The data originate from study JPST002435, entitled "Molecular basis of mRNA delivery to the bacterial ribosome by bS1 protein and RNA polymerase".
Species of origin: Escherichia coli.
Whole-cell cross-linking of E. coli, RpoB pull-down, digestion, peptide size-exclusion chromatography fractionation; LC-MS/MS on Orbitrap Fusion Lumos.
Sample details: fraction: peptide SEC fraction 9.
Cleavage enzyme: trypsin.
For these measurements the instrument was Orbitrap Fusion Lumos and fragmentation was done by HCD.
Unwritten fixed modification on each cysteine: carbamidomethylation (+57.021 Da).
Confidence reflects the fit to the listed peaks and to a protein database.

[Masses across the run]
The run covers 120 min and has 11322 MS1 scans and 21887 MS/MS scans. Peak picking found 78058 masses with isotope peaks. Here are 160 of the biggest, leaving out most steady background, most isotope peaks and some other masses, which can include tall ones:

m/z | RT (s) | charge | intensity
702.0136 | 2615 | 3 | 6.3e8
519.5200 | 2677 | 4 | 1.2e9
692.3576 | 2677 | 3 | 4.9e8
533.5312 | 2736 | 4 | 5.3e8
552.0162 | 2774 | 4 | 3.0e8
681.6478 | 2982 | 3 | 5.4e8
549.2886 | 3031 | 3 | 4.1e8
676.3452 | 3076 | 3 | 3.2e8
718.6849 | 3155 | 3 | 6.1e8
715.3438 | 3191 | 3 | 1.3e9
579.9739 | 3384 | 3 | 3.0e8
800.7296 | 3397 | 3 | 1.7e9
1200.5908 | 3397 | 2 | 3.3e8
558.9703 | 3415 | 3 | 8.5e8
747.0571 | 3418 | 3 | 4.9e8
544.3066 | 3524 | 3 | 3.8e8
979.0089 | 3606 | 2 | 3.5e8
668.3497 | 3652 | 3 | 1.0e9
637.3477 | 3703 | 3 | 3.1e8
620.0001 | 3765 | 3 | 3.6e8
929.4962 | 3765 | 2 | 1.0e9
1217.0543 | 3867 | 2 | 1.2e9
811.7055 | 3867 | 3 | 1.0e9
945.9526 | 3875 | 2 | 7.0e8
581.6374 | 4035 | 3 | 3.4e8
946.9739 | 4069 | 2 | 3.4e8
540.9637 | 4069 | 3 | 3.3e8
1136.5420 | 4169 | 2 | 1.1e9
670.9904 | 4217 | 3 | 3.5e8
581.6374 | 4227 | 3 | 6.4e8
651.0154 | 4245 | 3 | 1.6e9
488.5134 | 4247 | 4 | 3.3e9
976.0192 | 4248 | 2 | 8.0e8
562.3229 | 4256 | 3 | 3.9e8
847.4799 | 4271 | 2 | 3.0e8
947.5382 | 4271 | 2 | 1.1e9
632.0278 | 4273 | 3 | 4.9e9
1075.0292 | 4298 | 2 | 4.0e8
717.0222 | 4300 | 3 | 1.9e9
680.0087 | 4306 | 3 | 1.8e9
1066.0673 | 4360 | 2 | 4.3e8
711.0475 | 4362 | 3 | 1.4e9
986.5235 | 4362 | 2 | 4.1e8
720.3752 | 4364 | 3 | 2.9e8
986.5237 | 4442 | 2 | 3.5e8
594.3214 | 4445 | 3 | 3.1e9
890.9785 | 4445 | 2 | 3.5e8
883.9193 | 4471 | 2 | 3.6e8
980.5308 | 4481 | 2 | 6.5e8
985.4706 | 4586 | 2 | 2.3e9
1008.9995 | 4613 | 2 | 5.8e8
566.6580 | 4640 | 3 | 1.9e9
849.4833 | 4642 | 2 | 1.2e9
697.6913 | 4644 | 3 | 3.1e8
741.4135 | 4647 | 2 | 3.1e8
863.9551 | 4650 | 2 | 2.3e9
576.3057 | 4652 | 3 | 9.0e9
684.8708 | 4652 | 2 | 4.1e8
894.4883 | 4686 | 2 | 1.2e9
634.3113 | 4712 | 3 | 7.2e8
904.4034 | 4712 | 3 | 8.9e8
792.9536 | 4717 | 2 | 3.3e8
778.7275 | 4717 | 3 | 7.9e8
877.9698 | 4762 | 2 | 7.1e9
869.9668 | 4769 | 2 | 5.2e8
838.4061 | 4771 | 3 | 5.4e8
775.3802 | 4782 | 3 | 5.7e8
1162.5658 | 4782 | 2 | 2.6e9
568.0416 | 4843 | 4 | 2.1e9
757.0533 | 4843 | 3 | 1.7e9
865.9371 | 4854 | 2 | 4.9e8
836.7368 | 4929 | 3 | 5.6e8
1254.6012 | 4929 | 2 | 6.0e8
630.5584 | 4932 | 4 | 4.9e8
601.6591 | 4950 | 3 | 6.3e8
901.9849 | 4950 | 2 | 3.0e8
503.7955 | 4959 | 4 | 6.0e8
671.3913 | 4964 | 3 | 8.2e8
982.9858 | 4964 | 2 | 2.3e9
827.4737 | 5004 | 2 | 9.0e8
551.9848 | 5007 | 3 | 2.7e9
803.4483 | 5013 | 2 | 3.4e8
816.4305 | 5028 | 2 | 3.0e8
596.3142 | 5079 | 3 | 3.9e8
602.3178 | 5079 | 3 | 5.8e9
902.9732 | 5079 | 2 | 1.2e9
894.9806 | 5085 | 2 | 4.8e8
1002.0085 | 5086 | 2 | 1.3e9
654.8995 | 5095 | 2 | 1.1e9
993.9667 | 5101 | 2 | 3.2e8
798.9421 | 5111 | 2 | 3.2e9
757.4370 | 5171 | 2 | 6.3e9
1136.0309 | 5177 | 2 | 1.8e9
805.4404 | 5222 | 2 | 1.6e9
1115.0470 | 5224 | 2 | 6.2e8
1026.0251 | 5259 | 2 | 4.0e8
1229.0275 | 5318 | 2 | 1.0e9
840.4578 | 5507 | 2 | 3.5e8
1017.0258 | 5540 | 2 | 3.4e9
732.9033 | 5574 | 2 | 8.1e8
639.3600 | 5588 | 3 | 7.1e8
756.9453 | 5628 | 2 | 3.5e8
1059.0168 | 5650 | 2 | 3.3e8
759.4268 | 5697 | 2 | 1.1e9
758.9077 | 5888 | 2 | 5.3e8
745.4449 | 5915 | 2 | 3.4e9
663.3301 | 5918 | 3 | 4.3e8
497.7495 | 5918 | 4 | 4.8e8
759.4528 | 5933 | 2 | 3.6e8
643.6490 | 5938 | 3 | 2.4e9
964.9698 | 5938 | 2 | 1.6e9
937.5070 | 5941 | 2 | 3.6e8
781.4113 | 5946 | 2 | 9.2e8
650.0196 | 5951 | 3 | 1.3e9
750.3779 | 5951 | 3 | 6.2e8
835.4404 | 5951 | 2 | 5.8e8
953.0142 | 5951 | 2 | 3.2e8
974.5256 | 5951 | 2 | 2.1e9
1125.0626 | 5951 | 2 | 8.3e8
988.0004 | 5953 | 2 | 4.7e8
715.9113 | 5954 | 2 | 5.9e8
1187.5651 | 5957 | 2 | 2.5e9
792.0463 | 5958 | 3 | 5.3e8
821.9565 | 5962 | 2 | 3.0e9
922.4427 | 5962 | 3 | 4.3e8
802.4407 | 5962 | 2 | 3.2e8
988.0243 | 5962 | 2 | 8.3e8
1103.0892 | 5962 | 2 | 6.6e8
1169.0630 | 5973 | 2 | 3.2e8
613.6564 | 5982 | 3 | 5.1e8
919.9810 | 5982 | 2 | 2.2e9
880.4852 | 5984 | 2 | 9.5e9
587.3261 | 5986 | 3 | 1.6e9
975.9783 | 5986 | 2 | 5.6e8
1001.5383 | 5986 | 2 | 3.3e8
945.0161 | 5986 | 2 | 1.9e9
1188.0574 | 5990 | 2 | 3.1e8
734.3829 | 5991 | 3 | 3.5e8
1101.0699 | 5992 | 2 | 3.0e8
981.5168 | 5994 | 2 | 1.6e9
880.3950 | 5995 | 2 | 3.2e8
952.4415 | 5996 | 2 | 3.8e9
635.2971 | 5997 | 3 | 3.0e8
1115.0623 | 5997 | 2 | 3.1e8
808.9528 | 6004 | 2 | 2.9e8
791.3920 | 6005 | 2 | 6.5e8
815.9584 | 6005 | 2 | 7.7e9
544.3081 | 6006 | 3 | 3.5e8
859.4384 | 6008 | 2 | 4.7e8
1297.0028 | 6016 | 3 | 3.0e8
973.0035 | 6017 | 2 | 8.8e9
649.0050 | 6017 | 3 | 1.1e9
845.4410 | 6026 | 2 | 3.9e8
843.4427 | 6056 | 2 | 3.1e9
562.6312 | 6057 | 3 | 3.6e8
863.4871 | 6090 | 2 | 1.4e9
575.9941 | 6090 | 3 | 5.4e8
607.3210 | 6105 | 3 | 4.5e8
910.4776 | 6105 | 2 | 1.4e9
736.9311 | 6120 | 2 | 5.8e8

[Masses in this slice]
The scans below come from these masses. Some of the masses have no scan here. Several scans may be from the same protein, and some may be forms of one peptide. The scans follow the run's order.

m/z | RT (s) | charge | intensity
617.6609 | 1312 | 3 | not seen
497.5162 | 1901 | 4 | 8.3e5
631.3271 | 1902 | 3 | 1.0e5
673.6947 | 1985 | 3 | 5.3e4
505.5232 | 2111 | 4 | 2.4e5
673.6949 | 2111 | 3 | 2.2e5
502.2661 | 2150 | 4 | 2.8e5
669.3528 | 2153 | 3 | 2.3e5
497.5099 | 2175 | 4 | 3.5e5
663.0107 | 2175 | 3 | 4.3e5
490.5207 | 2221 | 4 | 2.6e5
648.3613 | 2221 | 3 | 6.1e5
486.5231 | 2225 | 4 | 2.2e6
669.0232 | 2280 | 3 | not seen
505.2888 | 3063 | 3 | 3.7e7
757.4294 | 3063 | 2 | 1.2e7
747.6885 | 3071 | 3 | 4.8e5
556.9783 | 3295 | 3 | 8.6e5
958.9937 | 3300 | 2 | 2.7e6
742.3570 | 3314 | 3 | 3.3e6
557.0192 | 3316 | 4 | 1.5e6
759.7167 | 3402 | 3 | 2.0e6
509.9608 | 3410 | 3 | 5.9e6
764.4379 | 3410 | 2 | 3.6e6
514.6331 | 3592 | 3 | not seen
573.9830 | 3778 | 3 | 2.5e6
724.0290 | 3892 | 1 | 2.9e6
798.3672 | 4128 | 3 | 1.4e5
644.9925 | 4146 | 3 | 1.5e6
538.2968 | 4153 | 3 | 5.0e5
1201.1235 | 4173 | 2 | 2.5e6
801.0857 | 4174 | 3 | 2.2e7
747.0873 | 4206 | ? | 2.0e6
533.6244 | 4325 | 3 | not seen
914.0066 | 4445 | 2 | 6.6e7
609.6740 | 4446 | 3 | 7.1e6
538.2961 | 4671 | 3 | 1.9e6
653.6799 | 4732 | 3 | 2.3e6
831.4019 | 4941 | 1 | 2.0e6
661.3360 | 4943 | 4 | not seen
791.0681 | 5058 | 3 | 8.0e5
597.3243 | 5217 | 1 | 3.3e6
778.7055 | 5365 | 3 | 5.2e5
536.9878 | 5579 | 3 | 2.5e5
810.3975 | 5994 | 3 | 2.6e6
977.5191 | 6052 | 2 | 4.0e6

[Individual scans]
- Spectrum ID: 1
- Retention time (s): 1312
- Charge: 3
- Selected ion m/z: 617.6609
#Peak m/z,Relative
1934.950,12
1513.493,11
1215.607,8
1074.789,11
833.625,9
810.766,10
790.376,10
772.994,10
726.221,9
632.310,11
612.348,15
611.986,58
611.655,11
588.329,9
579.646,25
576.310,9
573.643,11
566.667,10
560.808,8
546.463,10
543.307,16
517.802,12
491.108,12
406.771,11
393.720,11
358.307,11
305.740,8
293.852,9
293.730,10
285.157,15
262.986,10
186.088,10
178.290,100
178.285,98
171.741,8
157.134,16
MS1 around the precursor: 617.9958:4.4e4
ID: no peptide assigned

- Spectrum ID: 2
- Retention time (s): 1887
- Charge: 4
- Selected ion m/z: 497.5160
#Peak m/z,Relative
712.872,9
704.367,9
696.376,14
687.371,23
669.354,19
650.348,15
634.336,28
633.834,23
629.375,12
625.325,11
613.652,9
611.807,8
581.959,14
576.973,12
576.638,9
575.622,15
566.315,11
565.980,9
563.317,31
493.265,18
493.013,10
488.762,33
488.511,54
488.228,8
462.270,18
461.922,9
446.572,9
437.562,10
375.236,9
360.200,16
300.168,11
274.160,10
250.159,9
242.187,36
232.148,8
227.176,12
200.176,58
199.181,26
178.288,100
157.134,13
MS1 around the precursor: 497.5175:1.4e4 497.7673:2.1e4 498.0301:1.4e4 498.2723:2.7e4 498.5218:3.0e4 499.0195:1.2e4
ID: ILILHAD(-h2o)HEQNASTSTVR, long shot, 20% or ILILHADHE(-h2o)QNASTSTVR, long shot, 15%
Localization is not certain.
Protein: Citrate synthase (gltA, P0ABH7), if the peptide is right
Annotation for the leading candidate: 199.181 a2+; 227.176 b2+; 375.236 y3+; 446.572 b12+++; 462.270 y4+; 493.013 precursor-H2O++++; 493.265 precursor-H2O++++ iso1; 563.317 y5+; 625.325 y17+++; 633.834 b11++; 634.336 b11++ iso1; 650.348 y6+; 669.354 b12++; 704.367 y7-NH3+; 712.872 b13++

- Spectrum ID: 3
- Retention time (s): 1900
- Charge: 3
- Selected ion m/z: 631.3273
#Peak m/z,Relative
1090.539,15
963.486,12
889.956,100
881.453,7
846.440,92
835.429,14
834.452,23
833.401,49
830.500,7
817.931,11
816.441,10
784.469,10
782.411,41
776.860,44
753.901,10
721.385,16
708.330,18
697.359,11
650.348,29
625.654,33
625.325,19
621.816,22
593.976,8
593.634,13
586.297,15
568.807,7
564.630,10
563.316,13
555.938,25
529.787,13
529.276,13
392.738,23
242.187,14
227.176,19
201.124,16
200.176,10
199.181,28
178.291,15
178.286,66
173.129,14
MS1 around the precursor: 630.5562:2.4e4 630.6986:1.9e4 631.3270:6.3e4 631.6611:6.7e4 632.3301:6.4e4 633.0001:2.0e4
ID: LILHADHEQNASTSTVR, near certain, 99%
Protein: Citrate synthase (gltA, P0ABH7)
Annotation: 173.129 int. TV-CO; 199.181 a2+; 201.124 int. TV; 227.176 b2+; 529.276 b9++; 555.938 y15+++; 563.316 y5+; 586.297 b10++; 593.634 y16+++; 621.816 b11++; 625.325 precursor-H2O+++; 625.654 precursor-NH3+++; 650.348 y6+; 708.330 y13++; 721.385 y7+; 776.860 y14++; 833.401 y15++; 835.429 y8+; 963.486 y9+

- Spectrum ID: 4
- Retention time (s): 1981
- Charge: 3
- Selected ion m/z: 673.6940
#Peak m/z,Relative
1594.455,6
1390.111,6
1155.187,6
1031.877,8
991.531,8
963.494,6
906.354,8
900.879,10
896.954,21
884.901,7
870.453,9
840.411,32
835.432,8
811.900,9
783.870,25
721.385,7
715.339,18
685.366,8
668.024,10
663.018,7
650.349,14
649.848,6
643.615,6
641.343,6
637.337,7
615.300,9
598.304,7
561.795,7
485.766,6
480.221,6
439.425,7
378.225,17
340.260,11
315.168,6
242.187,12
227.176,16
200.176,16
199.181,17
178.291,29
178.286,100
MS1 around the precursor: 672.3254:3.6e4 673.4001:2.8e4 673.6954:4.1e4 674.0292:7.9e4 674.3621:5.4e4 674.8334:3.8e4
ID: not identified

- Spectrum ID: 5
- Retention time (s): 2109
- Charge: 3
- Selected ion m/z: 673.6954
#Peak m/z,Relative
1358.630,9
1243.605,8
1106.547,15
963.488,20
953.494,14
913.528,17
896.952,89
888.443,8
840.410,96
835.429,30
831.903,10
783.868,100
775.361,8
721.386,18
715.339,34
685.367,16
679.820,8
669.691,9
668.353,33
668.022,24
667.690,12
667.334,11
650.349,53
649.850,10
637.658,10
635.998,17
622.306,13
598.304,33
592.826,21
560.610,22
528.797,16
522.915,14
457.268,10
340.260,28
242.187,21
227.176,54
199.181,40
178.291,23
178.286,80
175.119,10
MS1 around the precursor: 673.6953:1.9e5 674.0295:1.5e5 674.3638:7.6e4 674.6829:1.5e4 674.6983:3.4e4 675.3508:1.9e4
Relative to scan 3, the neutral mass is about 127.10 Da heavier. Recurring here: scan 3's b2+, y6+, y7+, y8+ and y9+. Moved by the same mass, divided by the ion's charge: that scan's b9++ to 592.826 (b10++ here), b10++ to 649.850 (b11++ here), b11++ to 685.367 (b12++ here), y14++ to 840.410 (y15++ here), y15++ to 896.952 (y16++ here).
ID: ILILHADHE(me)QNASTSTVR, very likely, 90%
Protein: Citrate synthase (gltA, P0ABH7)
Annotation: 175.119 y1+; 199.181 a2+; 227.176 b2+; 340.260 b3+; 457.268 b8++; 528.797 b9++; 560.610 y15+++; 592.826 b10++; 598.304 y16+++; 622.306 y11++; 635.998 y17+++; 649.850 b11++; 650.349 y6+; 667.690 precursor-H2O+++; 668.022 precursor-NH3+++; 668.353 precursor-NH3+++ iso1; 679.820 y12++; 685.367 b12++; 715.339 y13++; 721.386 y7+; 775.361 y14-NH3++; 783.868 y14++; 831.903 y15-NH3++; 835.429 y8+; 840.410 y15++; 888.443 y16-NH3++; 896.952 y16++; 913.528 b8+; 953.494 y17++; 963.488 y9+; 1106.547 y10+; 1243.605 y11+; 1358.630 y12+

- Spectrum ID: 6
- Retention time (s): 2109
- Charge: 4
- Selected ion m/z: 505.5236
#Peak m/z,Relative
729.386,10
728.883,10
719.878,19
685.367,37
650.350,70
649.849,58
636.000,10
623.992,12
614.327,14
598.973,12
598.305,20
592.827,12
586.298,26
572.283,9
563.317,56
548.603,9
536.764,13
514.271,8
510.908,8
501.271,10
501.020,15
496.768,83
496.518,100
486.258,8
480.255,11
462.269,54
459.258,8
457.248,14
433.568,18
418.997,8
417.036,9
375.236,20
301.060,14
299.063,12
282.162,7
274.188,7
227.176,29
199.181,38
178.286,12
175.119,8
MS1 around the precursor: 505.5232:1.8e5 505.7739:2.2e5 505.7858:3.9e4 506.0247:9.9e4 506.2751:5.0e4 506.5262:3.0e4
The same neutral mass as scan 5, in a different charge state and at about the same time. Recurring here: scan 5's b2+, b10++, b11++, b12++, y1+, y6+, y16+++ and y17+++.
ID: ILILHADHE(me)QNASTSTVR, toss-up, 60% or ILILHAD(me)HEQNASTSTVR, long shot, 25%
Localization is not certain.
Protein: Citrate synthase (gltA, P0ABH7), if the peptide is right
Annotation for the leading candidate: 175.119 y1+; 199.181 a2+; 227.176 b2+; 274.188 y2+; 282.162 y5++; 375.236 y3+; 433.568 b11+++; 457.248 b12+++; 462.269 y4+; 486.258 b13+++; 501.020 precursor-H2O++++; 501.271 precursor-NH3++++; 563.317 y5+; 592.827 b10++; 598.305 y16+++; 636.000 y17+++; 649.849 b11++; 650.350 y6+; 685.367 b12++; 719.878 b13-H2O++; 728.883 b13++; 729.386 b13++ iso1

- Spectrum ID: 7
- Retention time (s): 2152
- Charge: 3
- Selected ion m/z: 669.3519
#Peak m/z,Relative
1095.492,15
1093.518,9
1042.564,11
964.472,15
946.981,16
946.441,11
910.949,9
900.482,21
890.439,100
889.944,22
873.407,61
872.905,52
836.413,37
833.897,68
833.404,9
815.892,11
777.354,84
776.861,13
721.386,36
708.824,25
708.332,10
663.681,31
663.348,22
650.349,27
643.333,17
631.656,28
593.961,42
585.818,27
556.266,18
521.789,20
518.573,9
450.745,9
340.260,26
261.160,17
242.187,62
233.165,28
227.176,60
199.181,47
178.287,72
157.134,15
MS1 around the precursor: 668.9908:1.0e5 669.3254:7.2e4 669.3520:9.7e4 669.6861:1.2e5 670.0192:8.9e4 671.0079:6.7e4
Against scan 5, the neutral mass is about 13.03 Da lighter. The peaks in common include scan 5's b2+, b3+, y6+ and y7+. Moved by the same mass, divided by the ion's charge: scan 5's b11++ to 643.333, y10+ to 1093.518, y13++ to 708.824, y14++ to 777.354, y15++ to 833.897.
ID: ILILHADHEQN(deam)ASTSTVR, near certain, 99%
Protein: Citrate synthase (gltA, P0ABH7)
Annotation: 199.181 a2+; 227.176 b2+; 340.260 b3+; 521.789 b9++; 556.266 y15+++; 585.818 b10++; 593.961 y16+++; 631.656 y17+++; 643.333 b11++; 650.349 y6+; 663.348 precursor-H2O+++; 663.681 precursor-NH3+++; 708.824 y13++; 721.386 y7+; 777.354 y14++; 833.897 y15++; 836.413 y8+; 890.439 y16++; 946.981 y17++; 964.472 y9+; 1042.564 b9+; 1093.518 y10+

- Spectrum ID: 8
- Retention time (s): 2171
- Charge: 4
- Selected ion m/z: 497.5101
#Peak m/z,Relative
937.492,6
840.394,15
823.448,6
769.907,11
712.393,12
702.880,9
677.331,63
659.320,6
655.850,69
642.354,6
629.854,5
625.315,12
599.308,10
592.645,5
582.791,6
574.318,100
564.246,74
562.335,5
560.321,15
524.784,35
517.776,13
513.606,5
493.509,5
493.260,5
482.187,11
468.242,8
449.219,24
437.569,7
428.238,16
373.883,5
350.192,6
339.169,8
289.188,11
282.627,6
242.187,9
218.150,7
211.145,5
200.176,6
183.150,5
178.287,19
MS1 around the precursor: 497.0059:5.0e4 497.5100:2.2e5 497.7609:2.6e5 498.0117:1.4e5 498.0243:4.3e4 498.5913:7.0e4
ID: LPYSKPHPQVYLDCAAK, near certain, 99%
Protein: Hexitol phosphatase B (hxpB, Q7ADF8)
Annotation: 183.150 a2+; 211.145 b2+; 218.150 y2+; 282.627 y5++; 289.188 y3+; 339.169 y6++; 350.192 b9+++; 437.569 b11+++; 449.219 y4+; 513.606 b13+++; 524.784 b9++; 564.246 y5+; 574.318 b10++; 582.791 y10++; 625.315 y16+++; 655.850 b11++; 659.320 y6-H2O+; 677.331 y6+; 712.393 b12++; 769.907 b13++; 823.448 b7+; 840.394 y7+

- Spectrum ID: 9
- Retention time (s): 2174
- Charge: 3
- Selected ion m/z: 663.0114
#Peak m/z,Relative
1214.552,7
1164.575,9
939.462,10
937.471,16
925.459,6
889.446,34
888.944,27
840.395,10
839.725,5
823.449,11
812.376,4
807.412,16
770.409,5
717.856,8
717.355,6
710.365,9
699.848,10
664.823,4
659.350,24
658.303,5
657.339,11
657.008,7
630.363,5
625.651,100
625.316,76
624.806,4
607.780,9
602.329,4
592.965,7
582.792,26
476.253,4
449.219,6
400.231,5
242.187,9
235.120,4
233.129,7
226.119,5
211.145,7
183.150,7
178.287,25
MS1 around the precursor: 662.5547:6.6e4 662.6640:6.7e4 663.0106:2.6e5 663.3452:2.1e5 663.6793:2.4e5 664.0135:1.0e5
Same neutral mass as scan 8, in a different charge state and at about the same time. Shared peaks include scan 8's b2+, b7+, y4+, y7+, y10++ and y16+++.
ID: LPYSKPHPQVYLDCAAK, near certain, 99%
Protein: Hexitol phosphatase B (hxpB, Q7ADF8)
Annotation: 183.150 a2+; 211.145 b2+; 449.219 y4+; 476.253 int. PYSK; 582.792 y10++; 592.965 y15+++; 625.316 y16+++; 625.651 y16+++ iso1; 657.008 precursor-H2O+++; 657.339 precursor-NH3+++; 699.848 y12++; 710.365 int. PYSKPH; 807.412 y14++; 823.449 b7+; 840.395 y7+; 888.944 y15++; 889.446 y15++ iso1; 937.471 y16++; 939.462 y8+; 1164.575 y10+

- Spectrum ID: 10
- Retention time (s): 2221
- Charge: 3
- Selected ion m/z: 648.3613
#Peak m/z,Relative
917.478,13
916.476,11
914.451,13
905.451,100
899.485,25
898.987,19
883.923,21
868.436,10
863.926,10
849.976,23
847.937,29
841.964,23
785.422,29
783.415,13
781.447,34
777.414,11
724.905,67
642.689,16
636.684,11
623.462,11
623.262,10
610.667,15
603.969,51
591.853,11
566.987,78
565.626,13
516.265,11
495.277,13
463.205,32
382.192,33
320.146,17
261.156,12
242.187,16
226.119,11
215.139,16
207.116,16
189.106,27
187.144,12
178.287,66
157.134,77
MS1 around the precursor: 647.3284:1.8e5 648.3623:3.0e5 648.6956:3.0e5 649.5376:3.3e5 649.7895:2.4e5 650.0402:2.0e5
ID: LMHIHENRPGVLTALNK, near certain, 99%
Protein: D-3-phosphoglycerate dehydrogenase (serA, P0A9T2)
Annotation: 261.156 y2+; 382.192 b3+; 495.277 b4+; 516.265 b8++; 566.987 y15+++; 591.853 y11++; 610.667 y16+++; 642.689 precursor-NH3+++; 724.905 y13++; 781.447 y14++; 785.422 b14++; 841.964 b15++; 849.976 y15++; 898.987 b16++; 899.485 b16++ iso1

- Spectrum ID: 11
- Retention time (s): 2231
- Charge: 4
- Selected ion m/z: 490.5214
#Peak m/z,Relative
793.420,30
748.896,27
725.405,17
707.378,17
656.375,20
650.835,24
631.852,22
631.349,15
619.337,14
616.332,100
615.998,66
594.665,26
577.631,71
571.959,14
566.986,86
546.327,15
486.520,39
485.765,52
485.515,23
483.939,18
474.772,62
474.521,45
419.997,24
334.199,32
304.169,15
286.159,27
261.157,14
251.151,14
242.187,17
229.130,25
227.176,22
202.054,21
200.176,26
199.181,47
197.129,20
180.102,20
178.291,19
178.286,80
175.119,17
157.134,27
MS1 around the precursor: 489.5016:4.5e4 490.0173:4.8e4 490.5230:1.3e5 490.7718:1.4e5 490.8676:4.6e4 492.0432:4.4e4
Compared with scan 10, this peptide measures about 15.99 Da heavier. Recurring here: that scan's y2+. Moved by the same mass, divided by the ion's charge: scan 10's b14++ to 793.420, y16+++ to 615.998.
ID: LM(ox)HIHENRPGVLTALNK, very likely, 90%
Protein: D-3-phosphoglycerate dehydrogenase (serA, P0A9T2)
Annotation: 197.129 b2-CH4SO+; 261.157 y2+; 474.521 precursor-CH4SO++++; 474.772 precursor-CH4SO++++ iso1; 546.327 y5+; 615.998 y16+++; 616.332 y16+++ iso1; 650.835 b11++; 656.375 y12++; 707.378 b12++; 748.896 b13-H2O++; 793.420 b14++

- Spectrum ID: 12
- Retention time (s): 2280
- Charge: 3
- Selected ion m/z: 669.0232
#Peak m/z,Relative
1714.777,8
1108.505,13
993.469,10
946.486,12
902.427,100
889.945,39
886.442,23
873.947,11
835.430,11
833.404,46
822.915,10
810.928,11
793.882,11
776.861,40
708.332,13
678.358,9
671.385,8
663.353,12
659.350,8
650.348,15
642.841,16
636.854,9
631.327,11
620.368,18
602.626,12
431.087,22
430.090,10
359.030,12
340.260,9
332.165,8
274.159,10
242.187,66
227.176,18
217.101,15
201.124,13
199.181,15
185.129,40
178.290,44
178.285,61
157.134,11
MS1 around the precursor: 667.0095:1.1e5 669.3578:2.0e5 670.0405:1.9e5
Against scan 7, this peptide measures about 0.99 Da lighter. Recurring here: scan 7's b2+, b3+ and y6+. Moved by the same mass, divided by the ion's charge: that scan's b11++ to 642.841, y8+ to 835.430, y13++ to 708.332, y14++ to 776.861, y15++ to 833.404.
ID: ILILHADHEQNASTSTVR, very likely, 90%
Protein: Citrate synthase (gltA, P0ABH7)
Annotation: 199.181 a2+; 227.176 b2+; 340.260 b3+; 631.327 y17+++; 642.841 b11++; 650.348 y6+; 663.353 precursor-NH3+++; 678.358 b12++; 708.332 y13++; 776.861 y14++; 833.404 y15++; 835.430 y8+; 889.945 y16++; 946.486 y17++

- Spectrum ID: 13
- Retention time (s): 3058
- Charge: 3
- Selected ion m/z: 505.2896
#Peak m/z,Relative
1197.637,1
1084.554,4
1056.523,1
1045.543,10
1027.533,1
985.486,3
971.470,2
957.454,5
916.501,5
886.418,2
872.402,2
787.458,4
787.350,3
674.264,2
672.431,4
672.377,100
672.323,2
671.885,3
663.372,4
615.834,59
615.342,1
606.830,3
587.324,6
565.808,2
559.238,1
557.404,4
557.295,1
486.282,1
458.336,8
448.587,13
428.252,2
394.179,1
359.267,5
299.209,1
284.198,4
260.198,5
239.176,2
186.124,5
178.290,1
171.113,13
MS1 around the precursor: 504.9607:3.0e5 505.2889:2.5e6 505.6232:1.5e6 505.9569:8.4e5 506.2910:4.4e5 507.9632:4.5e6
ID: GLIGKEEDDVVVIK, near certain, 99%
Protein: Transcription elongation factor GreA (greA, P0A6W7)
Annotation: 171.113 b2+; 186.124 int. GK; 260.198 y2+; 284.198 b3+; 299.209 int. IGK; 359.267 y3+; 428.252 int. IGKE; 448.587 y12+++; 458.336 y4+; 486.282 y13+++; 557.404 y5+; 587.324 y10++; 606.830 y11-H2O++; 615.834 y11++; 663.372 y12-H2O++; 672.377 y12++; 672.431 y6+; 787.458 y7+; 916.501 y8+; 957.454 b9+; 1027.533 y9-H2O+; 1045.543 y9+; 1056.523 b10+

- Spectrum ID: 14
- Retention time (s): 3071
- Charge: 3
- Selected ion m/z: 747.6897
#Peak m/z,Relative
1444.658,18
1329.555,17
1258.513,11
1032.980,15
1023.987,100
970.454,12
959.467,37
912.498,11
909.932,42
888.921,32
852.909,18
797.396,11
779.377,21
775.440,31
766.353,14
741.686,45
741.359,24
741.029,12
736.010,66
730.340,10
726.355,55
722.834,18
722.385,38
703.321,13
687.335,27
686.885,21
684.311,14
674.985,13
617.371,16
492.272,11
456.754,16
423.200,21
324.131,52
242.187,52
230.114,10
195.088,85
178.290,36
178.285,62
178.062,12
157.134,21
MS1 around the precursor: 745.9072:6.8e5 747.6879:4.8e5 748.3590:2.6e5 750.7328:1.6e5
ID: GHEVNFICADDAHGTPIM(ox)LK, near certain, 99%
Protein: Methionine--tRNA ligase (metG, P00959)
Annotation: 195.088 b2+; 242.187 y2-H2O+; 324.131 b3+; 423.200 b4+; 456.754 y8++; 492.272 y9++; 617.371 y5+; 684.311 b6+; 722.834 y13++; 726.355 precursor-CH4SO+++; 741.686 precursor-H2O+++; 775.440 y7+; 779.377 y14++; 797.396 b7+; 852.909 y15++; 909.932 y16++; 912.498 y8+; 959.467 y17++; 1023.987 y18++; 1258.513 b11+; 1329.555 b12+; 1444.658 y13+

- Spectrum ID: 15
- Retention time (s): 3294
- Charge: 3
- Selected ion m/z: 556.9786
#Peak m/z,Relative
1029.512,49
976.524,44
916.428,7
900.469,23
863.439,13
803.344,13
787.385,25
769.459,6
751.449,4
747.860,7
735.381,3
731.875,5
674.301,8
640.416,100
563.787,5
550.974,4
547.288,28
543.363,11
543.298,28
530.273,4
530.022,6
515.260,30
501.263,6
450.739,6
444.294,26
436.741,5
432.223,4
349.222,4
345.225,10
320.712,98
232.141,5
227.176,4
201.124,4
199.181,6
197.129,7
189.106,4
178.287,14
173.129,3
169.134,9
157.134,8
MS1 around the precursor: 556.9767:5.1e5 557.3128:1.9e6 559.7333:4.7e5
ID: ILKSDDDLEPVVIGR, near certain, 99%
Protein: Protein ElaA (elaA, P0AEH3)
Annotation: 169.134 b3-H2O++; 197.129 int. PV; 199.181 a2+; 227.176 b2+; 232.141 y2+; 320.712 y6++; 345.225 y3+; 444.294 y4+; 450.739 b8++; 515.260 b9++; 543.363 y5+; 550.974 precursor-H2O+++; 563.787 b10++; 640.416 y6+; 751.449 y7-H2O+; 769.459 y7+; 787.385 b7+; 900.469 b8+; 1029.512 b9+

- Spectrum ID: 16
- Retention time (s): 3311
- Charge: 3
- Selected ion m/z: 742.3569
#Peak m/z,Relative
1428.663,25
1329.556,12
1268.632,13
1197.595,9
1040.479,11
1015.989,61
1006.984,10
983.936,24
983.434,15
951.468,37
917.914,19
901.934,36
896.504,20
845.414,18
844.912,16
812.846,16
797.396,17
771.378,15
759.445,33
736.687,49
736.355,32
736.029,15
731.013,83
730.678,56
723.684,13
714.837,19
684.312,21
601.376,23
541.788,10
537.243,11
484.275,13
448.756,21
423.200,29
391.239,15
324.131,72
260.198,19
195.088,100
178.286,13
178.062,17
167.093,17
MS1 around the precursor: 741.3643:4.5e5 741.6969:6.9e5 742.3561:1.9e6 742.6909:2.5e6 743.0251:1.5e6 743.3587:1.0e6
Compared with scan 14, this peptide measures about 16.00 Da lighter. Shared peaks include scan 14's b2+, b3+, b4+, b6+, b7+ and b12+. Moved by the same mass, divided by the ion's charge: scan 14's y5+ to 601.376, y7+ to 759.445, y8+ to 896.504, y8++ to 448.756, y9++ to 484.275.
ID: GHEVNFICADDAHGTPIMLK, near certain, 99%
Protein: Methionine--tRNA ligase (metG, P00959)
Annotation: 167.093 a2+; 195.088 b2+; 260.198 y2+; 324.131 b3+; 391.239 y3+; 423.200 b4+; 448.756 y8++; 484.275 y9++; 537.243 b5+; 541.788 y10++; 601.376 y5+; 684.312 b6+; 714.837 y13++; 736.355 precursor-H2O+++; 736.687 precursor-NH3+++; 759.445 y7+; 771.378 y14++; 797.396 b7+; 812.846 b15++; 844.912 y15++; 845.414 y15++ iso1; 896.504 y8+; 901.934 y16++; 917.914 b17++; 951.468 y17++; 983.434 b18++; 983.936 b18++ iso1; 1006.984 y18-H2O++; 1015.989 y18++; 1197.595 y11+; 1268.632 y12+; 1329.556 b12+; 1428.663 y13+

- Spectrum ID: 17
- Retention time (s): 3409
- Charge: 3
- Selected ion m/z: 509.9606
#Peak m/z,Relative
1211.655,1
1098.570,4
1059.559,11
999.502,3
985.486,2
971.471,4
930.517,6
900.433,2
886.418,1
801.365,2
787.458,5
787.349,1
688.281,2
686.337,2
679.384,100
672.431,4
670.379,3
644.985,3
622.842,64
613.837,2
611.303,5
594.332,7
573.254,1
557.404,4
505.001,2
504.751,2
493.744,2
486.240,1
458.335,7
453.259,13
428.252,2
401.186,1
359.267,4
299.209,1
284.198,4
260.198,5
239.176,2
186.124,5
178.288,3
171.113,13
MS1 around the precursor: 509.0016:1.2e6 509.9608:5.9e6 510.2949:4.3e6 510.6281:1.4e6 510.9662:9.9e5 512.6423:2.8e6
Compared with scan 13, the neutral mass is about 14.01 Da heavier. The peaks in common include scan 13's b2+, b3+, y2+, y3+, y4+, y5+, y6+ and y7+. Moved by the same mass, divided by the ion's charge: that scan's b9+ to 971.471, y8+ to 930.517, y9+ to 1059.559, y10++ to 594.332, y11++ to 622.842.
ID: GLIGKEE(me)DDVVVIK, very likely, 85%
Protein: Transcription elongation factor GreA (greA, P0A6W7)
Annotation: 171.113 b2+; 186.124 int. GK; 260.198 y2+; 284.198 b3+; 299.209 int. IGK; 359.267 y3+; 428.252 int. IGKE; 453.259 y12+++; 458.335 y4+; 486.240 b9++; 557.404 y5+; 594.332 y10++; 613.837 y11-H2O++; 622.842 y11++; 670.379 y12-H2O++; 672.431 y6+; 679.384 y12++; 787.458 y7+; 930.517 y8+; 971.471 b9+; 1059.559 y9+

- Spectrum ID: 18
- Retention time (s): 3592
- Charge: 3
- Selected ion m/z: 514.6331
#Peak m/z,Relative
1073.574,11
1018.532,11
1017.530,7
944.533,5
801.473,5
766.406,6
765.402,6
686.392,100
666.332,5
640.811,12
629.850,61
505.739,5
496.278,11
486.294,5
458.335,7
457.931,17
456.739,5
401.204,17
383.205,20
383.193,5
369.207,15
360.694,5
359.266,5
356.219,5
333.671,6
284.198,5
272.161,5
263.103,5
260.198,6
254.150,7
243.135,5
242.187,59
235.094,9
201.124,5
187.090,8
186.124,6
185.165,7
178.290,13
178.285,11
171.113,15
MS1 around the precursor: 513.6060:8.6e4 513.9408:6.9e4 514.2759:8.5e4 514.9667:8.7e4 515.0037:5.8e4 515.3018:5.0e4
ID: no reliable match

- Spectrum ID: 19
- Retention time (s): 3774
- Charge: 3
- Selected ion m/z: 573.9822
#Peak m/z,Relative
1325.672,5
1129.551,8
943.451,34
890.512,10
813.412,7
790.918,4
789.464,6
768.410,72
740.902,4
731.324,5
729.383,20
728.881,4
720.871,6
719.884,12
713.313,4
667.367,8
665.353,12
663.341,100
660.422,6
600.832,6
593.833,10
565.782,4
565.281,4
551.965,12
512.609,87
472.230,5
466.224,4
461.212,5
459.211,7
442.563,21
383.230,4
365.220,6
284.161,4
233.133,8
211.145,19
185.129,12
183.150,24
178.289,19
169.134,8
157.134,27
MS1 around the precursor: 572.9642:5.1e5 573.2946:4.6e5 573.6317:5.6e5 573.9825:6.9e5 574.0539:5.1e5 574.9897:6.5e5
ID: ALPLPVSVPSHCALMK, very likely, 90%
Protein: Malonyl CoA-acyl carrier protein transacylase (fabD, P0AAI9)
Annotation: 157.134 a2+; 183.150 int. LP-CO; 185.129 b2+; 211.145 int. LP; 284.161 int. PVS; 383.230 int. PVSV; 472.230 y8++; 512.609 y14+++; 565.281 y10++; 565.782 y10++ iso1; 663.341 y12++; 665.353 b13++; 719.884 y13++; 768.410 y14++; 943.451 y8+; 1129.551 y10+; 1325.672 y12+

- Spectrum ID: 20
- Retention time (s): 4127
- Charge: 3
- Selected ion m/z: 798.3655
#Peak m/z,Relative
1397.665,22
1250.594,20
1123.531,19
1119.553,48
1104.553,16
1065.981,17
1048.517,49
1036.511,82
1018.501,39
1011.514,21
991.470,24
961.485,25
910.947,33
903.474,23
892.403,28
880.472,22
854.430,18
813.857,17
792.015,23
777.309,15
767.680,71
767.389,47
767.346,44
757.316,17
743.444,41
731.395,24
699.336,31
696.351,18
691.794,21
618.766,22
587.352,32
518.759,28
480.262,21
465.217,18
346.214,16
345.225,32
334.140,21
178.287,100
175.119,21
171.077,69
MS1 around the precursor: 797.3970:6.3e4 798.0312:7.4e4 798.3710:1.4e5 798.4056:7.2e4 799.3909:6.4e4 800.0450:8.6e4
ID: YARPEFCTDNGAMIAYAGMVR, very likely, 90%
Protein: tRNA N6-adenosine threonylcarbamoyltransferase (tsaD, Q8XBK3)
Annotation: 175.119 y1+; 618.766 b10-H2O++; 691.794 b12++; 696.351 y6+; 757.316 b13++; 767.389 y7+; 813.857 b14++; 880.472 y8+; 1011.514 y9+

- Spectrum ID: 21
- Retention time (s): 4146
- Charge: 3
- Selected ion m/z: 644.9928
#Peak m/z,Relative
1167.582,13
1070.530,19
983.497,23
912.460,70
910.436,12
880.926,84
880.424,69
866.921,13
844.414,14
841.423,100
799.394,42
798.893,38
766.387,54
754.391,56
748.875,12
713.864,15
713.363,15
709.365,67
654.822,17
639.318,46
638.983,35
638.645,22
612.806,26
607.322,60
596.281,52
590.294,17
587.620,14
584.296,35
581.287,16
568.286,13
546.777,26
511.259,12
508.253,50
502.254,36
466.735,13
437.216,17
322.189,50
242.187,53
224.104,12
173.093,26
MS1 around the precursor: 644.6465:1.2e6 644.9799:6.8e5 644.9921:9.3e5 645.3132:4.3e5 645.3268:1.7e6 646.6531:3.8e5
ID: SHNSGIIGPSAASFVADFR, near certain, 99%
Protein: HTH-type transcriptional repressor CsqR (csqR, P32144)
Annotation: 322.189 y2+; 437.216 y3+; 466.735 b10-H2O++; 502.254 b11-H2O++; 508.253 y4+; 511.259 b11++; 546.777 b12++; 568.286 a6+; 581.287 b13-H2O++; 584.296 y11++; 590.294 b13++; 596.281 b6+; 607.322 y5+; 612.806 y12++; 638.983 precursor-H2O+++; 639.318 precursor-NH3+++; 654.822 b14-H2O++; 709.365 b7+; 713.363 b15++; 713.864 b15++ iso1; 748.875 b16++; 754.391 y6+; 766.387 b8+; 841.423 y7+; 912.460 y8+; 983.497 y9+; 1070.530 y10+; 1167.582 y11+

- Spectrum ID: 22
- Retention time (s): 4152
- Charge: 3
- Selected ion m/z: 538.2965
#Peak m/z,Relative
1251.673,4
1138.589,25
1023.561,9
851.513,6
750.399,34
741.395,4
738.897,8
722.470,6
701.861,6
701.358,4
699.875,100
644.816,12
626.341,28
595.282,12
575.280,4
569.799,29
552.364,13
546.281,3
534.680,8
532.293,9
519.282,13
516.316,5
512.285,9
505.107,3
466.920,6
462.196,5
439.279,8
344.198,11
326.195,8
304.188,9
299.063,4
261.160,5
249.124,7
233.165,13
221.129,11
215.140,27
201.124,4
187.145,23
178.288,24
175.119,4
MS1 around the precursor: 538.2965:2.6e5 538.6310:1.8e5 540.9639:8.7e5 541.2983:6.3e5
ID: ITFIDGDEGILLHR(me), likely, 75%
Protein: Citrate synthase (gltA, P0ABH7), if the peptide is right
Annotation: 187.145 a2+; 215.140 b2+; 221.129 int. TF-CO; 233.165 int. FI-CO; 249.124 int. TF; 261.160 int. FI; 326.195 y2+; 344.198 b3-H2O+; 439.279 y3+; 466.920 y12+++; 512.285 y9++; 532.293 precursor-H2O+++; 552.364 y4+; 569.799 y10++; 626.341 y11++; 699.875 y12++; 722.470 y6+; 741.395 y13-H2O++; 750.399 y13++; 851.513 y7+; 1023.561 y9+; 1138.589 y10+; 1251.673 y11+

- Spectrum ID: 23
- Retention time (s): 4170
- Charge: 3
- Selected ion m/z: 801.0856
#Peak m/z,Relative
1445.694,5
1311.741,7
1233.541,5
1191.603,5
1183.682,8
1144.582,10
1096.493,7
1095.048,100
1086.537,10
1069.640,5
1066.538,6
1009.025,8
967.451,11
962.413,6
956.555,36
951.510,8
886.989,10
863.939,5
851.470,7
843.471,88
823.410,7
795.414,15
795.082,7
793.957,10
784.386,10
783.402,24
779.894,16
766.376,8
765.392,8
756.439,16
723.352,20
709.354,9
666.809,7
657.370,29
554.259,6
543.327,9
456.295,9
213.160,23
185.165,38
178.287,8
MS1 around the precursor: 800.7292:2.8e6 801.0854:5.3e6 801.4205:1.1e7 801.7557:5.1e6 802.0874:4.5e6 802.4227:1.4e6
ID: IVGDDEADFKQNLISVNSPIAR, near certain, 99%
Protein: Transcription elongation factor GreA (greA, P0A6W7)
Annotation: 185.165 a2+; 213.160 b2+; 456.295 y4+; 543.327 y5+; 657.370 y6+; 666.809 b12++; 723.352 b13++; 756.439 y7+; 779.894 b14++; 793.957 y14++; 795.082 precursor-H2O+++; 795.414 precursor-NH3+++; 823.410 b15++; 843.471 y8+; 851.470 y15++; 863.939 b16-H2O++; 886.989 y16++; 951.510 y17++; 956.555 y9+; 962.413 b9+; 1009.025 y18++; 1066.538 y19++; 1069.640 y10+; 1086.537 y20-NH3++; 1095.048 y20++; 1144.582 y21++; 1183.682 y11+; 1311.741 y12+; 1445.694 b13+
Probable co-eluting peptide: KATIVNAGSSDFLEGEQVEYSR/3 at m/z 800.73, with 554.259 y4+; 967.451 y8+; 1096.493 y9+; 1191.603 b12+

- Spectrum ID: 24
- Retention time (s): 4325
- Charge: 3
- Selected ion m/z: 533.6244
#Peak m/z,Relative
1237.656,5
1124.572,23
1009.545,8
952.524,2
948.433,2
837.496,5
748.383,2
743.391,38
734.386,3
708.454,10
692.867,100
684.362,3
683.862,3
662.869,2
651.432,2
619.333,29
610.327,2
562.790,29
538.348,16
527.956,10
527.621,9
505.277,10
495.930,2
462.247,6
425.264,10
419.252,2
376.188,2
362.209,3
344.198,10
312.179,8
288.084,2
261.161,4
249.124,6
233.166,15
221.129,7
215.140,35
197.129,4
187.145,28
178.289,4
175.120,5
ID: ITFIDGDEGILLHR, near certain, 99%
Protein: Citrate synthase (gltA, P0ABH7)
Annotation: 175.120 y1+; 187.145 a2+; 197.129 b2-H2O+; 215.140 b2+; 221.129 int. TF-CO; 249.124 int. TF; 261.161 y4-NH3++; 288.084 int. DGD; 312.179 y2+; 344.198 b3-H2O+; 362.209 b3+; 376.188 int. FID; 419.252 y7++; 425.264 y3+; 462.247 y12+++; 495.930 y13+++; 505.277 y9++; 527.621 precursor-H2O+++; 527.956 precursor-H2O+++ iso1; 538.348 y4+; 562.790 y10++; 610.327 y11-H2O++; 619.333 y11++; 651.432 y5+; 683.862 y12-H2O++; 684.362 y12-H2O++ iso1; 692.867 y12++; 708.454 y6+; 734.386 y13-H2O++; 743.391 y13++; 837.496 y7+; 948.433 b9+; 952.524 y8+; 1009.545 y9+; 1124.572 y10+; 1237.656 y11+

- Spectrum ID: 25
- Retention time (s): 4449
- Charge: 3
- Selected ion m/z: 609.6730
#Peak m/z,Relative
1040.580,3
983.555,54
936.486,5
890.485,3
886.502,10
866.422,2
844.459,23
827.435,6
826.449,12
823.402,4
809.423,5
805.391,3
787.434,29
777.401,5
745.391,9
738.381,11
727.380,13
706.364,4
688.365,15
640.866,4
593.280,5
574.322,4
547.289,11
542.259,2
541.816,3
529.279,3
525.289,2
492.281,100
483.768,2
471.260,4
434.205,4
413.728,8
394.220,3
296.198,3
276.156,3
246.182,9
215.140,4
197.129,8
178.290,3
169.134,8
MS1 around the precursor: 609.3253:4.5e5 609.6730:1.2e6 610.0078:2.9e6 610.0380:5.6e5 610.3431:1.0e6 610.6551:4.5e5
ID: ITFNAPTVPVVNNVDVK, near certain, 99%
Protein: Malonyl CoA-acyl carrier protein transacylase (fabD, P0AAI9)
Annotation: 197.129 b2-H2O+; 215.140 b2+; 246.182 y2+; 296.198 int. VPV; 394.220 y7++; 434.205 int. TFNA; 483.768 y9-NH3++; 492.281 y9++; 529.279 b5-H2O+; 541.816 y10++; 547.289 b5+; 574.322 y5+; 640.866 y12++; 688.365 y6+; 727.380 b7-H2O+; 745.391 b7+; 787.434 y7+; 826.449 b8-H2O+; 827.435 b8-NH3+; 844.459 b8+; 886.502 y8+; 983.555 y9+; 1040.580 b10+

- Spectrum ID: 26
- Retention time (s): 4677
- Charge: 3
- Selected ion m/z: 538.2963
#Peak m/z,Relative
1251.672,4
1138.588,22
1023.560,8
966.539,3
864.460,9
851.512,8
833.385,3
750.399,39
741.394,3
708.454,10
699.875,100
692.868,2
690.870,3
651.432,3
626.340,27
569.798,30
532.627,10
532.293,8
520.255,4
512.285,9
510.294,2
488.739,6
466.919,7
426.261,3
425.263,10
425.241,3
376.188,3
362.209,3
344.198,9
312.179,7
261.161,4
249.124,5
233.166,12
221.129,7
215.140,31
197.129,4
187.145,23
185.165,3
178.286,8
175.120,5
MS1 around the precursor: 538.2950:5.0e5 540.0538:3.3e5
Against scan 24, the neutral mass is about 14.02 Da heavier. Recurring here: that scan's b2+, b3+, y1+, y2+, y3+, y5+ and y6+. Moved by the same mass, divided by the ion's charge: scan 24's y7+ to 851.512, y7++ to 426.261, y8+ to 966.539, y9+ to 1023.560, y9++ to 512.285.
ID: ITFIDGDE(me)GILLHR, very likely, 90%
Protein: Citrate synthase (gltA, P0ABH7)
Annotation: 175.120 y1+; 187.145 a2+; 197.129 b2-H2O+; 215.140 b2+; 221.129 int. TF-CO; 233.166 int. FI-CO; 249.124 int. TF; 261.161 int. FI; 312.179 y2+; 344.198 b3-H2O+; 362.209 b3+; 376.188 int. FID; 425.263 y3+; 426.261 y7++; 466.919 y12+++; 512.285 y9++; 532.293 precursor-H2O+++; 532.627 precursor-H2O+++ iso1; 569.798 y10++; 626.340 y11++; 651.432 y5+; 690.870 y12-H2O++; 699.875 y12++; 708.454 y6+; 741.394 y13-H2O++; 750.399 y13++; 851.512 y7+; 966.539 y8+; 1023.560 y9+; 1138.588 y10+; 1251.672 y11+

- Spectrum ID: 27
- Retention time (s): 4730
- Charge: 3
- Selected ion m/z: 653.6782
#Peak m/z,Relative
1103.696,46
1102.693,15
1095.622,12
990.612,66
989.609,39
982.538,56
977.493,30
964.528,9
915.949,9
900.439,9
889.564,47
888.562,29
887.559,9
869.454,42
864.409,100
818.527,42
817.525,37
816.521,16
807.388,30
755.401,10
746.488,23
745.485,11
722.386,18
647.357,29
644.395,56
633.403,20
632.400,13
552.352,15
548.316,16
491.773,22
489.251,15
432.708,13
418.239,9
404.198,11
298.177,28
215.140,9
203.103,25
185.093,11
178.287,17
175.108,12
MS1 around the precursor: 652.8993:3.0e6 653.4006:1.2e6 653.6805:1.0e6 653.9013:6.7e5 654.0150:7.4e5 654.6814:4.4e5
ID: EITHQLFLLGCGAQMLK, very likely, 90%
Protein: Putative acyl-CoA dehydrogenase AidB (aidB, P33224)
Annotation: 215.140 a2+; 404.198 y7++; 432.708 y8++; 489.251 y9++; 491.773 b8++; 548.316 b9++; 647.357 y6+; 722.386 b6+; 807.388 y7+; 864.409 y8+; 869.454 b7+; 964.528 b8-H2O+; 977.493 y9+; 982.538 b8+; 1095.622 b9+

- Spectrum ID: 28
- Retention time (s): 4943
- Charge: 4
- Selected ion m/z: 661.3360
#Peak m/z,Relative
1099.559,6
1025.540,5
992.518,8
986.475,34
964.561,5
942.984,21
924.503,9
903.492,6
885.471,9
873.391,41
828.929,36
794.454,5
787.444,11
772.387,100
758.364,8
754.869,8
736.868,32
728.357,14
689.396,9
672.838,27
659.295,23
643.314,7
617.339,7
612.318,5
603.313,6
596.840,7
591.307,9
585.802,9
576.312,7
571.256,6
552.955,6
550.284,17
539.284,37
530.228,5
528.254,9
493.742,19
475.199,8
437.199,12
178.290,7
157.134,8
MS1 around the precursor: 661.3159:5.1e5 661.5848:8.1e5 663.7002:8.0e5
ID: DRGQAMVDLLAQYEQHGLQLNSR, near certain, 99%
Protein: Nitrate reductase molybdenum cofactor assembly chaperone NarJ (narJ, P0AF27)
Annotation: 437.199 b8++; 493.742 b9++; 528.254 b5+; 550.284 b10++; 552.955 y14+++; 585.802 b11++; 591.307 y10++; 617.339 y5+; 659.295 b6+; 672.838 y11++; 728.357 y12-NH3++; 736.868 y12++; 758.364 b7+; 772.387 y13++; 787.444 y7+; 828.929 y14++; 873.391 b8+; 885.471 y15++; 924.503 y8+; 942.984 y16++; 986.475 b9+; 992.518 y17++; 1099.559 b10+

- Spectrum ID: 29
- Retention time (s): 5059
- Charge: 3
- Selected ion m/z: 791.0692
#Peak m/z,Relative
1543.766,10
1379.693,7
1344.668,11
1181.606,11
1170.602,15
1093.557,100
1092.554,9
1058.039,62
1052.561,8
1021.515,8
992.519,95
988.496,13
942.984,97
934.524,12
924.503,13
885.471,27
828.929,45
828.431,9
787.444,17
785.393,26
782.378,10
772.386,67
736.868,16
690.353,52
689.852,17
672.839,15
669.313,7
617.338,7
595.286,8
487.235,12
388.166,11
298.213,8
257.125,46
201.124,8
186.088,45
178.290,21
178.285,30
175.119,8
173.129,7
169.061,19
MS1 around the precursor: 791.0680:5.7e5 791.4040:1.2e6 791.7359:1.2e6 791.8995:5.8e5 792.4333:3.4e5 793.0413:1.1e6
Relative to scan 28, the neutral mass is about 271.13 Da lighter. The peaks in common include that scan's y8+, y11++, y12++, y13++, y14++, y15++, y16++ and y17++. Shifted by that mass: scan 28's b5+ to 257.125 (b3+ here), b6+ to 388.166 (b4+ here), b7+ to 487.235 (b5+ here), b10+ to 828.431 (b8+ here).
ID: GQAMVDLLAQYEQHGLQLNSR, near certain, 99%
Protein: Nitrate reductase molybdenum cofactor assembly chaperone NarJ (narJ, P0AF27)
Annotation: 169.061 b2-NH3+; 175.119 y1+; 186.088 b2+; 257.125 b3+; 298.213 int. LLA; 388.166 b4+; 487.235 b5+; 617.338 y5+; 672.839 y11++; 736.868 y12++; 772.386 y13++; 785.393 precursor-NH3+++; 787.444 y7+; 828.431 b8+; 828.929 y14++; 885.471 y15++; 924.503 y8+; 942.984 y16++; 992.519 y17++; 1052.561 y9+; 1058.039 y18++; 1093.557 y19++; 1181.606 y10+; 1344.668 y11+; 1543.766 y13+

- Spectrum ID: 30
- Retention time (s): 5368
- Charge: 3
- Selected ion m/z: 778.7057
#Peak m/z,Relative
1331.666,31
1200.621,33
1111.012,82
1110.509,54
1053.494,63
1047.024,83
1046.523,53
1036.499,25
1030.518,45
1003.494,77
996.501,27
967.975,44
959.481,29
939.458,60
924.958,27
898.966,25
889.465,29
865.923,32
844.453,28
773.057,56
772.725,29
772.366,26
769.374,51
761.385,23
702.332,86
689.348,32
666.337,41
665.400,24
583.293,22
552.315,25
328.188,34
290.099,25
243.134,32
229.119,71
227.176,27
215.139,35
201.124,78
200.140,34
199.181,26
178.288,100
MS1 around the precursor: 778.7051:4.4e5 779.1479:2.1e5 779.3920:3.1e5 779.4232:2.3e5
ID: no reliable match

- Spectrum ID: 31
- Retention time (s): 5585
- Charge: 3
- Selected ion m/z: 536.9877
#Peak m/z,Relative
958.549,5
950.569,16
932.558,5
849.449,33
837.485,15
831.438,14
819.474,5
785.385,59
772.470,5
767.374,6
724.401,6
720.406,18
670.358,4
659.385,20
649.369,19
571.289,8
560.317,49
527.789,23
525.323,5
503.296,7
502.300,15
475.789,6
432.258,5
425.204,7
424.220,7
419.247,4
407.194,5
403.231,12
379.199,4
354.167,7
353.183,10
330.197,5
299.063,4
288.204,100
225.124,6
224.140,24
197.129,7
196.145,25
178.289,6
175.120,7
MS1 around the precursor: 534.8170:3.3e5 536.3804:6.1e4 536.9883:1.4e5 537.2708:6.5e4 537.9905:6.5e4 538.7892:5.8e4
ID: TAGPGLVGALLVGATVGR, very likely, 90%
Protein: tRNA N6-adenosine threonylcarbamoyltransferase (tsaD, Q8XBK3)
Annotation: 175.120 y1+; 330.197 y7++; 432.258 y4+; 503.296 y5+; 560.317 y6+; 659.385 y7+; 724.401 b9+; 772.470 y8+; 819.474 b10-H2O+; 837.485 b10+; 932.558 b11-H2O+; 950.569 b11+

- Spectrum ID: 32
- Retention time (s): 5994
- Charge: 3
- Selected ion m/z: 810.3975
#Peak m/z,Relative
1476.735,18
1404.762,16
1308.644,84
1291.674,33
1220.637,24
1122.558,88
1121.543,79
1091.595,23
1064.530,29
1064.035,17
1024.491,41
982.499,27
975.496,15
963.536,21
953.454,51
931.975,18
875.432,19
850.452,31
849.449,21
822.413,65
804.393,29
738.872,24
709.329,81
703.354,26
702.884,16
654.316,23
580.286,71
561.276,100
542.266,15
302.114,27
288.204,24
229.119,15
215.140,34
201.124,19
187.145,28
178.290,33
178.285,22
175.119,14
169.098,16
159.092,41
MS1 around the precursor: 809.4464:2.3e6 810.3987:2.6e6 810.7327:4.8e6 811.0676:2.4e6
ID: DIVYFHSLFWPAMLEGSNFR, near certain, 99%
Protein: Methionine--tRNA ligase (metG, P00959)
Annotation: 159.092 Imm-W; 169.098 int. PA; 175.119 y1+; 201.124 a2+; 229.119 b2+; 542.266 int. PAMLE; 561.276 y10++; 580.286 y5+; 654.316 y11++; 703.354 b11++; 709.329 y6+; 738.872 b12++; 804.393 b13++; 822.413 y7+; 953.454 y8+; 975.496 b8+; 1024.491 y9+; 1121.543 y10+; 1122.558 b9+; 1308.644 b10+; 1476.735 b12+

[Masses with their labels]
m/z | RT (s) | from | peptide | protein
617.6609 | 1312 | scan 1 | unlabelled | -
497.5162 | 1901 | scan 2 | ILILHAD(-h2o)HEQNASTSTVR (only a guess) | gltA, if the peptide is right
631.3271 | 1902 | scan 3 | LILHADHEQNASTSTVR | gltA
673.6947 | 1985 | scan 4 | unlabelled | -
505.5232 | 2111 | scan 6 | ILILHADHE(me)QNASTSTVR (uncertain) | gltA, if the peptide is right
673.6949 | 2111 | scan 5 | ILILHADHE(me)QNASTSTVR | gltA
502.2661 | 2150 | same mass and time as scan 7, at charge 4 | ILILHADHEQN(deam)ASTSTVR | gltA
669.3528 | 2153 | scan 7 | ILILHADHEQN(deam)ASTSTVR | gltA
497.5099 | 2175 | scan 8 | LPYSKPHPQVYLDCAAK | hxpB
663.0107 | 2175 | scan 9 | LPYSKPHPQVYLDCAAK | hxpB
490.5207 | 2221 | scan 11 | LM(ox)HIHENRPGVLTALNK | serA
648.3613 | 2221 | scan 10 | LMHIHENRPGVLTALNK | serA
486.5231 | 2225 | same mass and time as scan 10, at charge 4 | LMHIHENRPGVLTALNK | serA
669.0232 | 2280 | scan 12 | ILILHADHEQNASTSTVR | gltA
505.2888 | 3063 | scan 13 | GLIGKEEDDVVVIK | greA
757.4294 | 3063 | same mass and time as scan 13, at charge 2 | GLIGKEEDDVVVIK | greA
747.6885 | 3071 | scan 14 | GHEVNFICADDAHGTPIM(ox)LK | metG
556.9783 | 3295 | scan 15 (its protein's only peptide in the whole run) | ILKSDDDLEPVVIGR | elaA (rests on one peptide)
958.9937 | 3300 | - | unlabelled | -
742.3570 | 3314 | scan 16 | GHEVNFICADDAHGTPIMLK | metG
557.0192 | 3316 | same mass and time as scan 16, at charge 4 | GHEVNFICADDAHGTPIMLK | metG
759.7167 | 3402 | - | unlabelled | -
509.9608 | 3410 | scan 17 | GLIGKEE(me)DDVVVIK | greA
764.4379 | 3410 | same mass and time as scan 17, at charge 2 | GLIGKEE(me)DDVVVIK | greA
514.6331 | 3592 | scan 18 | unlabelled | -
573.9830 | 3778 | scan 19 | ALPLPVSVPSHCALMK | fabD
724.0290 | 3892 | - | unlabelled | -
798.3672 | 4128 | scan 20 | YARPEFCTDNGAMIAYAGMVR | tsaD
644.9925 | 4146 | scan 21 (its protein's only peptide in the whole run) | SHNSGIIGPSAASFVADFR | csqR (rests on one peptide)
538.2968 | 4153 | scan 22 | ITFIDGDEGILLHR(me) (uncertain) | gltA, if the peptide is right
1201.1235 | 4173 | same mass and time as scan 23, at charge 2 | IVGDDEADFKQNLISVNSPIAR | greA
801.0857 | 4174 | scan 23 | IVGDDEADFKQNLISVNSPIAR | greA
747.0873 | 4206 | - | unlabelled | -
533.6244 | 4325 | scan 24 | ITFIDGDEGILLHR | gltA
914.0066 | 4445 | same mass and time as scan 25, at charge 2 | ITFNAPTVPVVNNVDVK | fabD
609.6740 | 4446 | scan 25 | ITFNAPTVPVVNNVDVK | fabD
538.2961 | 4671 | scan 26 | ITFIDGDE(me)GILLHR | gltA
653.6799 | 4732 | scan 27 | EITHQLFLLGCGAQMLK | aidB
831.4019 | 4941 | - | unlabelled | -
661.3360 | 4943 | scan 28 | DRGQAMVDLLAQYEQHGLQLNSR | narJ
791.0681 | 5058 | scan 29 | GQAMVDLLAQYEQHGLQLNSR | narJ
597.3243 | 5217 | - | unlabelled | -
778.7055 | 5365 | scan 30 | unlabelled | -
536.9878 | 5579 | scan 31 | TAGPGLVGALLVGATVGR | tsaD
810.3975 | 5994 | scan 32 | DIVYFHSLFWPAMLEGSNFR | metG
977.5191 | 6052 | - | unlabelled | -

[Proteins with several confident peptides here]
- Scans 3, 5, 7, 12, 24 and 26: 3 peptides of Citrate synthase (gltA, P0ABH7). These scans cover residues 57-70 and 223-240 of its 427 residues. Scans 2, 6 and 22 may belong here too.
- Scans 13, 17 and 23: 2 peptides of Transcription elongation factor GreA (greA, P0A6W7). These scans cover residues 107-142 of its 158 residues.
- Scans 14, 16 and 32: 2 peptides of Methionine--tRNA ligase (metG, P00959). These scans cover residues 43-62 and 297-316 of its 677 residues.
- Scans 19 and 25: 2 peptides of Malonyl CoA-acyl carrier protein transacylase (fabD, P0AAI9). These scans cover residues 191-206 and 219-235 of its 309 residues.
- Scans 20 and 31: 2 peptides of tRNA N6-adenosine threonylcarbamoyltransferase (tsaD, Q8XBK3). These scans cover residues 79-96 and 292-312 of its 337 residues.
- Scans 28 and 29: 2 peptides of Nitrate reductase molybdenum cofactor assembly chaperone NarJ (narJ, P0AF27). These scans cover residues 86-108 of its 236 residues.